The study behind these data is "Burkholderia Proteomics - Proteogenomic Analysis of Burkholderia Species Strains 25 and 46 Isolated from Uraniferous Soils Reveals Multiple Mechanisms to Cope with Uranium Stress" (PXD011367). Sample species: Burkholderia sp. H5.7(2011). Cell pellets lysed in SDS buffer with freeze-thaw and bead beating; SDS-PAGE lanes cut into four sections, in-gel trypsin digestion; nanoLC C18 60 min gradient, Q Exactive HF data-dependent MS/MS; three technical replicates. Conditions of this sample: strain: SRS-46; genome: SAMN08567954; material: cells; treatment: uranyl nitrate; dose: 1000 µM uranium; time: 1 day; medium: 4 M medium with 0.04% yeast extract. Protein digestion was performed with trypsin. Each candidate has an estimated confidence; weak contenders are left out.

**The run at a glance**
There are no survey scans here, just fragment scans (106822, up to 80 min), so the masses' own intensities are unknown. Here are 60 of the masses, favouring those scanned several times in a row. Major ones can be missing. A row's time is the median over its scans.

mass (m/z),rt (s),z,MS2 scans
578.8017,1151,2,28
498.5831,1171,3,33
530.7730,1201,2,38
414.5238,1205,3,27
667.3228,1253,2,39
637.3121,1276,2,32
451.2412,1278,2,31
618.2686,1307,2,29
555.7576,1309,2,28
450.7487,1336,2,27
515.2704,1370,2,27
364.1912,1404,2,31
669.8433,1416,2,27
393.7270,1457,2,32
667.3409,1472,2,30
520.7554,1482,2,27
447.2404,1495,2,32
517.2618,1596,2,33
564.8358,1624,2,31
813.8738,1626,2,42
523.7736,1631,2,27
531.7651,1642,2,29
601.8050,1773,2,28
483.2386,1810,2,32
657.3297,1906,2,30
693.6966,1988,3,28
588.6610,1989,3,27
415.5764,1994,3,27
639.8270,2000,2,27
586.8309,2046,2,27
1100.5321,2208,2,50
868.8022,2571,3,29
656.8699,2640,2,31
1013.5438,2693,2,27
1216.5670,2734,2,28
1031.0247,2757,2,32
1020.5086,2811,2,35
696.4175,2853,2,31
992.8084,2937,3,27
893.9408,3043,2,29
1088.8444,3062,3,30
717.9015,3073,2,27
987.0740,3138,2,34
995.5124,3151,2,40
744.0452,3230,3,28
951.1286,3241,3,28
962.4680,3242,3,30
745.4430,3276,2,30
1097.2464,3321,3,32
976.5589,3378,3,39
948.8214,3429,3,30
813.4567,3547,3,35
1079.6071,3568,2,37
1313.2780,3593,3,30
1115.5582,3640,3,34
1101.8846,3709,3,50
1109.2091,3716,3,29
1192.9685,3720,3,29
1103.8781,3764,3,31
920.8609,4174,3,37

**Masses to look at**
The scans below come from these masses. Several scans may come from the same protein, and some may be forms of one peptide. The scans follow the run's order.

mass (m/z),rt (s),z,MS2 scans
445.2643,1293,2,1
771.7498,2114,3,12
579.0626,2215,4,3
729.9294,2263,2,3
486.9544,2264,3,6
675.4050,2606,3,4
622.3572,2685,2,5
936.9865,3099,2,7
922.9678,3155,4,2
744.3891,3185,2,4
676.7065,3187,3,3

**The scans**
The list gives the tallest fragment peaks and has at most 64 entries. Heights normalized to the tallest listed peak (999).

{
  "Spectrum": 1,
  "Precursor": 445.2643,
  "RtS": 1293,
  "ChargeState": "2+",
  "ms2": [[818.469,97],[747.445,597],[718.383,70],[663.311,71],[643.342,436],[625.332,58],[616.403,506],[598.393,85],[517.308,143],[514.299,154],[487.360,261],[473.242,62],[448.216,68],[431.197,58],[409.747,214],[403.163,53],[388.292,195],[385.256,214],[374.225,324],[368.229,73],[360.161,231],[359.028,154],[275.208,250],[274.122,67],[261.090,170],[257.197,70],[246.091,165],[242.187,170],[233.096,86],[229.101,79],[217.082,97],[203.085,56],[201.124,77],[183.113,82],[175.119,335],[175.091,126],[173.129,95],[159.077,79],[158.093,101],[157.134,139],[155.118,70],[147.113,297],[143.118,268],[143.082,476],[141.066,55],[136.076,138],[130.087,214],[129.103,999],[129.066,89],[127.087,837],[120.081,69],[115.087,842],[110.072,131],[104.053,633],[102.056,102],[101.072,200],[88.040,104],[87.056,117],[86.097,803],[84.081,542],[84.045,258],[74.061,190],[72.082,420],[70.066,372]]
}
Top hit: AAMEVLKK
Match confidence: 99%
Other contenders: none close
Identified fragments: imm. V at 72.082, imm. E-18 at 84.045, imm. K-17 at 84.081, imm. L/I at 86.097, imm. E at 102.056, imm. M at 104.053, a2 at 115.087, y1-18 at 129.103, y1-17 at 130.087, b2 at 143.082, y1 at 147.113, internal AM-28 at 175.091, internal AM at 203.085, internal ME-28 at 233.096, internal LK at 242.187, y2-18 at 257.197, internal ME at 261.090, b3 at 274.122, y2 at 275.208, internal MEV at 360.161, y6^2 at 374.225, y3 at 388.292, b4 at 403.163, y7^2 at 409.747, internal AMEV at 431.197, internal MEVL at 473.242, y4 at 487.360, y5-18 at 598.393, y5 at 616.403, y6 at 747.445

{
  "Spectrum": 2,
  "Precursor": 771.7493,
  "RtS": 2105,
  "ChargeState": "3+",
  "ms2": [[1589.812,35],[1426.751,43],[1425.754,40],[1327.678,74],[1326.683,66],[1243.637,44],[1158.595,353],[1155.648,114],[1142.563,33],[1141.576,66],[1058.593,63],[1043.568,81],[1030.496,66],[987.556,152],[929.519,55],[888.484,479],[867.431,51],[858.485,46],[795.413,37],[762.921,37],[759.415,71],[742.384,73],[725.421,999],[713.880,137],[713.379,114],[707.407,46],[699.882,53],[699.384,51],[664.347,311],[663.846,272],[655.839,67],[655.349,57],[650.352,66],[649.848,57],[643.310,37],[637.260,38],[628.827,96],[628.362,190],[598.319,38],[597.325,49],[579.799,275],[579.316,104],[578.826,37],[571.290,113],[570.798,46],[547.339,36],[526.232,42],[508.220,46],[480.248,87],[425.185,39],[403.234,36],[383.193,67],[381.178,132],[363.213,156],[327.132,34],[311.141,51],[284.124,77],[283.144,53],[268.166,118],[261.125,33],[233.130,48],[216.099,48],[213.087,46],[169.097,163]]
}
Top hit: KYVRPDVANDPAVYPPADVVK
Match confidence: 99%
Other contenders: none close
Identified fragments: internal PA at 169.097, internal PD at 213.087, internal YP-28 at 233.130, internal YP at 261.125, internal PAV at 268.166, internal DPA at 284.124, internal NDP at 327.132, y7^2 at 363.213, internal PPAD at 381.178, internal PDVA at 383.193, internal PPADV at 480.248, b4 at 547.339, b10-18^2 at 570.798, b10-17^2 at 571.290, internal PPADVV at 579.316, b10^2 at 579.799, y6 at 628.362, b12^2 at 663.846, b12^2+i at 664.347, y7-18 at 707.407, b13^2 at 713.379, b13^2+i at 713.880, y7 at 725.421, b6-17 at 742.384, b6 at 759.415, b7 at 858.485, y8 at 888.484, b8 at 929.519, y9 at 987.556, b9 at 1043.568, y10 at 1058.593, b10-17 at 1141.576, y11 at 1155.648, b10 at 1158.595, b12 at 1326.683, b12+i at 1327.678, b13 at 1425.754, b13+i at 1426.751

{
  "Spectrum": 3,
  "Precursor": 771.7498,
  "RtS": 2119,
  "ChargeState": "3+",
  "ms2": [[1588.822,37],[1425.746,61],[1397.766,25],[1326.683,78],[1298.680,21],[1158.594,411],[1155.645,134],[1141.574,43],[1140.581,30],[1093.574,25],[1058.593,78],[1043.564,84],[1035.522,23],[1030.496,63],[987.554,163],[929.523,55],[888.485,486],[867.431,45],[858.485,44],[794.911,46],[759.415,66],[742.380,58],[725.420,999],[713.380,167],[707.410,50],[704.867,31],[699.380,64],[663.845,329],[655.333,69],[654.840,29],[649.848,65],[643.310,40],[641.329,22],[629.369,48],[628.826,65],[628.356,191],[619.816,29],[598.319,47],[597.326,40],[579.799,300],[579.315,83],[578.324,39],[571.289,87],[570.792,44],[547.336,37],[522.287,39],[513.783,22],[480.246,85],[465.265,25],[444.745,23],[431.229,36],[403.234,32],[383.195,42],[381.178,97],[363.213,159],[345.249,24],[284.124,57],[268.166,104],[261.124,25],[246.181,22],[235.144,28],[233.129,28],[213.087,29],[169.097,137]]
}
Same precursor as scan 2 and at about the same time. Recurring here: that scan's b13, b13^2, y7, y7^2, y8, y9, y10 and y11.
Top hit: KYVRPDVANDPAVYPPADVVK
Match confidence: 99%
Other contenders: none close
Identified fragments: internal PA at 169.097, internal PD at 213.087, internal YP-28 at 233.129, y2 at 246.181, internal YP at 261.124, internal PAV at 268.166, internal DPA at 284.124, y3 at 345.249, y7^2 at 363.213, internal PPAD at 381.178, internal PDVA at 383.195, internal PAVY at 431.229, y8^2 at 444.745, b8^2 at 465.265, internal PPADV at 480.246, b9^2 at 522.287, b4 at 547.336, b10-18^2 at 570.792, b10-17^2 at 571.289, y11^2 at 578.324, internal PPADVV at 579.315, b10^2 at 579.799, b11-17^2 at 619.816, b12-18^2 at 654.840, b12-17^2 at 655.333, b12^2 at 663.845, b13-17^2 at 704.867, y7-18 at 707.410, b13^2 at 713.380, y7 at 725.420, b6 at 759.415, b14^2 at 794.911, b7 at 858.485, y8 at 888.485, b8 at 929.523, y9 at 987.554, b9 at 1043.564, y10 at 1058.593, b10-18 at 1140.581, b10-17 at 1141.574, y11 at 1155.645, b10 at 1158.594, a12 at 1298.680, b12 at 1326.683, b13 at 1425.746, b14 at 1588.822

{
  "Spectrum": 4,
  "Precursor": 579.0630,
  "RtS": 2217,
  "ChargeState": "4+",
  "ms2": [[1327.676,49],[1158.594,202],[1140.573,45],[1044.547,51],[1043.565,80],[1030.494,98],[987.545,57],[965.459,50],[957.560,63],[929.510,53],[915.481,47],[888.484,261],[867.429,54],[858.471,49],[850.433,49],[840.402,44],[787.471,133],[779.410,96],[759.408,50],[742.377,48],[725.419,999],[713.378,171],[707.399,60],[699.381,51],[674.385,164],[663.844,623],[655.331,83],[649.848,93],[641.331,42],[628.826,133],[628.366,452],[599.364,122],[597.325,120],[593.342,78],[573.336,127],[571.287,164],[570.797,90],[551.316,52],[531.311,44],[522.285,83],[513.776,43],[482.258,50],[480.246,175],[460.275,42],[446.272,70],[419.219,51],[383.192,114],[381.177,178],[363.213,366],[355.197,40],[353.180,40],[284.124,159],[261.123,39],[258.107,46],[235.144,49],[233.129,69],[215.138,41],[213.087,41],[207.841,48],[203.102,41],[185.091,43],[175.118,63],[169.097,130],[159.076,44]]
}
Same neutral mass as scan 2, in a different charge state, but 2 min later. Recurring here: scan 2's b10, b12^2, b13^2, y6, y7, y7^2, y8 and y9.
Top hit: KYVRPDVANDPAVYPPADVVK
Match confidence: 99%
Other contenders: none close
Identified fragments: internal PA at 169.097, internal PD-28 at 185.091, internal PD at 213.087, internal YP-28 at 233.129, internal YP at 261.123, internal DPA at 284.124, y7^2 at 363.213, internal PPAD at 381.177, internal PDVA at 383.192, b11^3 at 419.219, y4 at 460.275, internal PPADV at 480.246, internal PADVV at 482.258, b9-17^2 at 513.776, b9^2 at 522.285, y5 at 531.311, b10-18^2 at 570.797, b10-17^2 at 571.287, y6 at 628.366, b12-17^2 at 655.331, b12^2 at 663.844, y7-18 at 707.399, b13^2 at 713.378, y7 at 725.419, b6-17 at 742.377, b6 at 759.408, b7 at 858.471, y8 at 888.484, b8 at 929.510, y9 at 987.545, b9 at 1043.565, b10-18 at 1140.573, b10 at 1158.594

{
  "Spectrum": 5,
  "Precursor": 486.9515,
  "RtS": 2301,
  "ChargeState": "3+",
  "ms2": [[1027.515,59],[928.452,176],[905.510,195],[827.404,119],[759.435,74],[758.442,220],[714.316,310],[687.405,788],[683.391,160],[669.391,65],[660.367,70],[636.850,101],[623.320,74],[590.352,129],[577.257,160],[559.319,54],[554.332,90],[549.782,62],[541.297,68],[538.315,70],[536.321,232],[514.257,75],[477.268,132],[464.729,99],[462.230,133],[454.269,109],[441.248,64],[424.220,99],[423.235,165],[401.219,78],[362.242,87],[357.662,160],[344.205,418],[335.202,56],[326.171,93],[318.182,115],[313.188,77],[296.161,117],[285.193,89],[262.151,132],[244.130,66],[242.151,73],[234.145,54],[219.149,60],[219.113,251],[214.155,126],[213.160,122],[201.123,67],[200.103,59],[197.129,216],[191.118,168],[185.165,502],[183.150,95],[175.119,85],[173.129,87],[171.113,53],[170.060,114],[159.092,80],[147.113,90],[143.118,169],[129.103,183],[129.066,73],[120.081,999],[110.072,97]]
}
Top hit: QIAAGIFAPLDKSK
Match confidence: 99%
Other contenders: none close
Identified fragments: imm. F at 120.081, internal AG at 129.066, y1-18 at 129.103, internal GI-28 at 143.118, y1 at 147.113, internal GI at 171.113, internal FA-28 at 191.118, internal AAG at 200.103, a2 at 214.155, internal FA at 219.113, y2 at 234.145, b2 at 242.151, internal DK at 244.130, a3 at 285.193, b3-17 at 296.161, b3 at 313.188, internal GIF at 318.182, internal PLD at 326.171, y6-18^2 at 335.202, y6^2 at 344.205, y3 at 362.242, b5-18 at 423.235, b5-17 at 424.220, b5 at 441.248, internal PLDK at 454.269, y4 at 477.268, b6-18 at 536.321, y10^2 at 538.315, internal PLDKS at 541.297, b6 at 554.332, y5 at 590.352, y6-18 at 669.391, b7-18 at 683.391, y6 at 687.405, y7 at 758.442, y8 at 905.510
Further peaks fit a co-eluting peptide: LVFAVTIHDAESR/3 at m/z 486.60, with y1 at 175.119, b2 at 213.160, y2 at 262.151, y4 at 462.230, y5 at 577.257, y6 at 714.316, y7 at 827.404, y8 at 928.452, y9 at 1027.515

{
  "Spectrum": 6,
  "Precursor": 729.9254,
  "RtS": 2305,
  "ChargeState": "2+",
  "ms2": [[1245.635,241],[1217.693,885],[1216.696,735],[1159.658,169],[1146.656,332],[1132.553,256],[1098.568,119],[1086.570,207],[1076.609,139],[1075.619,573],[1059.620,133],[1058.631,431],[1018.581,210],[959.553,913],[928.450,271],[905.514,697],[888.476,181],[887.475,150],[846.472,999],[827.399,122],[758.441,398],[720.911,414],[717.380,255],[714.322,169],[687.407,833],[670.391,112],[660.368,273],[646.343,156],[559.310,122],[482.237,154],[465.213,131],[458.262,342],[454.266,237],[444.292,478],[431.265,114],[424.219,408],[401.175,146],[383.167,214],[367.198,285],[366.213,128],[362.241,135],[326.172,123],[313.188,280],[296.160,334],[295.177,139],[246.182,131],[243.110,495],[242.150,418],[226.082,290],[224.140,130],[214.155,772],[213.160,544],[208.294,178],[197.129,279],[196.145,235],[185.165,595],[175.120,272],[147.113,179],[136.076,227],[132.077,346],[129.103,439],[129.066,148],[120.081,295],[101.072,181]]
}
The same neutral mass as scan 5, at another charge and at about the same time. Shared peaks include scan 5's b2, b3, y1, y3, y6, y7 and y8.
Top hit: QIAAGIFAPLDKSK
Match confidence: 99%
Other contenders: none close
Identified fragments: a1 at 101.072, imm. F at 120.081, internal AG at 129.066, y1-18 at 129.103, y1 at 147.113, a2 at 214.155, b2-18 at 224.140, b2 at 242.150, b3-18 at 295.177, b3-17 at 296.160, b3 at 313.188, internal PLD at 326.172, y3 at 362.241, b4-18 at 366.213, b4-17 at 367.198, b5-17 at 424.219, internal PLDK at 454.266, y6 at 687.407, precursor-18^2 at 720.911, y7 at 758.441, y8 at 905.514, y10 at 1075.619, y11 at 1146.656, y12 at 1217.693
Further peaks fit a co-eluting peptide: NQGTVISVTDGIVR/2 at m/z 729.90, with y1 at 175.120, b2 at 243.110, y4 at 444.292, y6 at 660.368, y8 at 846.472, y9 at 959.553, y10 at 1058.631, y12 at 1216.696

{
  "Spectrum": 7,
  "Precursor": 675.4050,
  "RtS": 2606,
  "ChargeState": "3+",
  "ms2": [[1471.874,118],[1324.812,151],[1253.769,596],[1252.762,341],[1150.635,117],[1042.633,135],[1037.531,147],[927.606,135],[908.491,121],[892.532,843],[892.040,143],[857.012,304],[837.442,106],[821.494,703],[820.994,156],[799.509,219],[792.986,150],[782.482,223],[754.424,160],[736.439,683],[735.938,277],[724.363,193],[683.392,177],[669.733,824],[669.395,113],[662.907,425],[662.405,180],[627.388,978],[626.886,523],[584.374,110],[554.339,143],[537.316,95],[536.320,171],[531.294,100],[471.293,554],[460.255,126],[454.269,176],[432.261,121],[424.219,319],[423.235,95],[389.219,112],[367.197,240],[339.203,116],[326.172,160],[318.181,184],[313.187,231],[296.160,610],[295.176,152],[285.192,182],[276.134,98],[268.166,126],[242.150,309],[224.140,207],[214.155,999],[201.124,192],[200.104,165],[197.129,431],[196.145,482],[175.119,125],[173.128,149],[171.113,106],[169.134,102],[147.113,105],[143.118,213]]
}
Against scan 6, this peptide measures about 565.36 Da heavier. The peaks in common include that scan's b2, b3 and y1. Moved by the same mass: that scan's y3 to 927.606 (y8 here), y6 to 1252.762 (y11 here).
Top hit: QIAAGIFAPLDKSKLPNLK
Match confidence: 99%
Other contenders: none close
Identified fragments: internal GI-28 at 143.118, y1 at 147.113, internal GI at 171.113, internal AAG at 200.104, a2 at 214.155, b2-18 at 224.140, b2 at 242.150, a3 at 285.192, b3-18 at 295.176, b3-17 at 296.160, b3 at 313.187, internal GIF at 318.181, internal PLD at 326.172, b4-17 at 367.197, internal AGIF at 389.219, b5-18 at 423.235, b5-17 at 424.219, y4-17 at 454.269, y4 at 471.293, b6-18 at 536.320, b6 at 554.339, y5 at 584.374, y11^2 at 626.886, y12^2 at 662.405, precursor-18^3 at 669.395, precursor-17^3 at 669.733, b7-18 at 683.392, y13^2 at 735.938, b8-18 at 754.424, y7-17 at 782.482, y7 at 799.509, y15^2 at 820.994, y17^2 at 892.040, y8 at 927.606, y9 at 1042.633, y11 at 1252.762

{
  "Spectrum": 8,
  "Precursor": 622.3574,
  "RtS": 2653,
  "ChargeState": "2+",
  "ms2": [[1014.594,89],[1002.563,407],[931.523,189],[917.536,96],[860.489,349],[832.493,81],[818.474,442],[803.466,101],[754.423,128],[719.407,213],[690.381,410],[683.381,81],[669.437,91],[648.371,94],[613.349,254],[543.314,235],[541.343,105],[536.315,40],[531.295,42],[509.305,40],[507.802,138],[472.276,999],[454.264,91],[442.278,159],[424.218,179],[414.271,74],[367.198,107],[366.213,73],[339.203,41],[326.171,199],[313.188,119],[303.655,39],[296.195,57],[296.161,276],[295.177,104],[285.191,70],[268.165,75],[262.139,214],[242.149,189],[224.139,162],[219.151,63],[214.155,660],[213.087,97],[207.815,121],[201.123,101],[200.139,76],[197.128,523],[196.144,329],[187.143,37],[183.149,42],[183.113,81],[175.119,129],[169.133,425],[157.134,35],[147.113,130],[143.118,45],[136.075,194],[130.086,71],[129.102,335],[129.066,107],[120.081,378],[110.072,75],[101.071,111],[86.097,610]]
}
Relative to scan 5, the neutral mass is about 215.13 Da lighter. The peaks in common include that scan's b2, b3 and y1. Shifted by that mass: that scan's y4 to 262.139 (y2 here), y6 to 472.276 (y4 here), y7 to 543.314 (y5 here), y8 to 690.381 (y6 here).
Top hit: QIAAGIFAPLDK
Match confidence: 99%
Other contenders: none close
Identified fragments: imm. L/I at 86.097, a1 at 101.071, imm. F at 120.081, internal AG at 129.066, y1-18 at 129.102, y1-17 at 130.086, y1 at 147.113, a2 at 214.155, b2-18 at 224.139, b2 at 242.149, y2 at 262.139, a3 at 285.191, b3-18 at 295.177, b3-17 at 296.161, b3 at 313.188, internal PLD at 326.171, b4-18 at 366.213, b4-17 at 367.198, b5-17 at 424.218, y4-18 at 454.264, y4 at 472.276, b6-18 at 536.315, y5 at 543.314, precursor-18^2 at 613.349, b7-18 at 683.381, y6 at 690.381, b8-18 at 754.423, y7 at 803.466, y8 at 860.489, y9 at 931.523, y10 at 1002.563

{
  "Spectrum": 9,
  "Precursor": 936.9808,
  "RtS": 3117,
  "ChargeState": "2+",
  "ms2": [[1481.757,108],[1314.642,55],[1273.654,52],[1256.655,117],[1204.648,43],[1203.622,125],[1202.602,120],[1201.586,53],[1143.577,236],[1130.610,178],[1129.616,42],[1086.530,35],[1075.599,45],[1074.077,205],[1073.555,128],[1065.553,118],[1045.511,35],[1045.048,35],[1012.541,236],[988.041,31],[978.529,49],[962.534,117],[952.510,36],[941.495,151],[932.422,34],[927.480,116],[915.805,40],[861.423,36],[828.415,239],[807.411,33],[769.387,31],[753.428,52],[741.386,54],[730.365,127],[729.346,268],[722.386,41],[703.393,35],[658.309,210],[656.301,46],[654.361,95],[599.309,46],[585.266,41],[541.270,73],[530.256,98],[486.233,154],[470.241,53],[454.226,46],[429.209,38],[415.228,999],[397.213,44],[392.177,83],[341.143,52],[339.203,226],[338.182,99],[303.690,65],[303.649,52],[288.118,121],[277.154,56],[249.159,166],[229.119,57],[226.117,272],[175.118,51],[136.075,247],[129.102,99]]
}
Top hit: YLDPQLMALVAGADPGNK
Match confidence: 99%
Other contenders: none close
Identified fragments: y1-18 at 129.102, imm. Y at 136.075, internal PQ at 226.117, a2 at 249.159, b2 at 277.154, internal PQL at 339.203, internal DPQ at 341.143, b3 at 392.177, y4-18 at 397.213, y4 at 415.228, internal LDPQ at 454.226, internal PQLM at 470.241, y5 at 530.256, internal PQLMAL at 654.361, y7 at 658.309, y8 at 729.346, b6 at 730.365, y15^2 at 741.386, y9 at 828.415, b7 at 861.423, y10 at 941.495, y11 at 1012.541, b9 at 1045.511, y12 at 1143.577, y13 at 1256.655, y15 at 1481.757

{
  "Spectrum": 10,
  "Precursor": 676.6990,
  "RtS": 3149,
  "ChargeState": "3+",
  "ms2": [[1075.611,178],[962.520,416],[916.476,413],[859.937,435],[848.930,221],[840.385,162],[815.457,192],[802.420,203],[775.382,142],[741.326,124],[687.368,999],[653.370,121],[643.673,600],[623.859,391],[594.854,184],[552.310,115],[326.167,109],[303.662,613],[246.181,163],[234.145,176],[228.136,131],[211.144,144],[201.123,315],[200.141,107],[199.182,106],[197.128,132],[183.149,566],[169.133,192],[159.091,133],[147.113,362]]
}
Top hit: VPLDNWDILFKPENISK
Match confidence: 50%
Other contenders: VPLDNWDILFKPENLSK (50%)
Identified fragments (best match): y1 at 147.113, imm. W at 159.091, a2 at 169.133, internal PL-28 at 183.149, b2 at 197.128, internal NI-28 at 200.141, internal IS at 201.123, internal PL at 211.144, internal NI at 228.136, y2 at 234.145, internal PLD at 326.167, y10^2 at 594.854, y16^3 at 643.673, y6 at 687.368, y13^2 at 802.420, y7 at 815.457, b7 at 840.385, y14^2 at 859.937, y15^2 at 916.476, y8 at 962.520, y9 at 1075.611

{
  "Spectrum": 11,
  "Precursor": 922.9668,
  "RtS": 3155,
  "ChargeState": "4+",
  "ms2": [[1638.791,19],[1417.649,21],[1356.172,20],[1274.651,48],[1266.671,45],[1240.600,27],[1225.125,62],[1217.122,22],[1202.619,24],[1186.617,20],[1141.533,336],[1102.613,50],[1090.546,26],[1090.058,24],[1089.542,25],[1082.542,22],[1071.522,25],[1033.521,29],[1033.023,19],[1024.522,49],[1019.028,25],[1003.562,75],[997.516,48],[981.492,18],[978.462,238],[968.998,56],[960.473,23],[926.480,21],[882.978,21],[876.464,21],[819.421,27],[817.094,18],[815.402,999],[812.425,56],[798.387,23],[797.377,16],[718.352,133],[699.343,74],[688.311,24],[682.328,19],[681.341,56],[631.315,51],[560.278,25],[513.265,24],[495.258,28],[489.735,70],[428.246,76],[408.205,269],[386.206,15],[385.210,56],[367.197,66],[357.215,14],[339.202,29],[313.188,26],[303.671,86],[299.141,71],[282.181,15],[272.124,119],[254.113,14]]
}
Top hit: EAALQWINYIEDPKVHAAITNAVYYPSANAEAR
Match confidence: 90%
Other contenders: none close
Identified fragments: b3-18 at 254.113, b3 at 272.124, internal ALQ at 313.188, a4 at 357.215, b4-18 at 367.197, b4 at 385.210, internal TNAV at 386.206, y8^2 at 408.205, y9^2 at 489.735, b5-18 at 495.258, b5 at 513.265, y5 at 560.278, y6 at 631.315, b6-18 at 681.341, b6-17 at 682.328, b6 at 699.343, y7 at 718.352, y8-18 at 797.377, y8-17 at 798.387, b7 at 812.425, y8 at 815.402, b22^3 at 817.094, b8 at 926.480, y9 at 978.462, b17-17^2 at 981.492, y27^3 at 997.516, b9-18 at 1071.522, b9 at 1089.542, b9+i at 1090.546, y10 at 1141.533, b10 at 1202.619, b22^2 at 1225.125, y11 at 1240.600, b23^2 at 1274.651, b24^2 at 1356.172

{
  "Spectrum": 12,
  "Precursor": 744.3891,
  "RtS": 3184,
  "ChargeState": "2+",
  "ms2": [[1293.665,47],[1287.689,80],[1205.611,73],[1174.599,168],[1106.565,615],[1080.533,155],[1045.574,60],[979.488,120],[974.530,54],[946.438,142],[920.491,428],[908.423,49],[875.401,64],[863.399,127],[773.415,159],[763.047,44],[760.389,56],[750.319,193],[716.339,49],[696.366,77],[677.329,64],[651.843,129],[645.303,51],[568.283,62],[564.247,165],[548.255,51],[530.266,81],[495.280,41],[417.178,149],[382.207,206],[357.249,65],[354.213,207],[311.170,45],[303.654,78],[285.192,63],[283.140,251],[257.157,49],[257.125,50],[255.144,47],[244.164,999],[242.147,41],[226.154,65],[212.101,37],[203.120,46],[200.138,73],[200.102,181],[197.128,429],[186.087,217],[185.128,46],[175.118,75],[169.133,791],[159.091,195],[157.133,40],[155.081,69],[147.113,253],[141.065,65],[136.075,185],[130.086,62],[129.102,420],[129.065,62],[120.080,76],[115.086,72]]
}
Top hit: GGAPVWFDVMAIPK
Match confidence: 99%
Other contenders: none close
Identified fragments: imm. F at 120.080, internal GA at 129.065, y1-18 at 129.102, y1-17 at 130.086, y1 at 147.113, internal AI-28 at 157.133, imm. W at 159.091, internal PV-28 at 169.133, internal AI at 185.128, b3 at 186.087, internal PV at 197.128, y2-18 at 226.154, y2 at 244.164, a4 at 255.144, b4 at 283.140, a5 at 354.213, y3 at 357.249, b5 at 382.207, internal DVMA at 417.178, b6 at 568.283, internal PVWFD at 645.303, y11^2 at 651.843, y7 at 773.415, y8 at 920.491, y9 at 1106.565

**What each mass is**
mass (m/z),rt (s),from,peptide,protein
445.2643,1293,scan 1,AAMEVLKK,Putrescine-binding periplasmic protein (A0AAX2RPP1)
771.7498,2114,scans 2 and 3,KYVRPDVANDPAVYPPADVVK,Putrescine-binding periplasmic protein (A0AAX2RPP1)
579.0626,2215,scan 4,KYVRPDVANDPAVYPPADVVK,Putrescine-binding periplasmic protein (A0AAX2RPP1)
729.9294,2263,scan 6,QIAAGIFAPLDKSK,Putrescine-binding periplasmic protein (A0AAX2RPP1)
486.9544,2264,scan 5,QIAAGIFAPLDKSK,Putrescine-binding periplasmic protein (A0AAX2RPP1)
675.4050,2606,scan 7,QIAAGIFAPLDKSKLPNLK,Putrescine-binding periplasmic protein (A0AAX2RPP1)
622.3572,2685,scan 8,QIAAGIFAPLDK,Putrescine-binding periplasmic protein (A0AAX2RPP1)
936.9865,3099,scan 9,YLDPQLMALVAGADPGNK,Putrescine-binding periplasmic protein (A0AAX2RPP1)
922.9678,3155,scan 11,EAALQWINYIEDPKVHAAITNAVYYPSANAEAR,Putrescine-binding periplasmic protein (A0AAX2RPP1)
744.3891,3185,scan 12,GGAPVWFDVMAIPK,Putrescine-binding periplasmic protein (A0AAX2RPP1)
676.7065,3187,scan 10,VPLDNWDILFKPENISK (I or L uncertain),Putrescine-binding periplasmic protein (A0AAX2RPP1)

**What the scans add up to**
- Scans 1, 2, 3, 4, 5, 6, 7, 8, 9, 10, 11 and 12: 9 peptides of Putrescine-binding periplasmic protein (E3D37_13980, A0AAX2RPP1, Burkholderia cepacia). These scans cover residues 88-124, 150-166, 203-210, 265-278 and 284-337 of its 364 residues.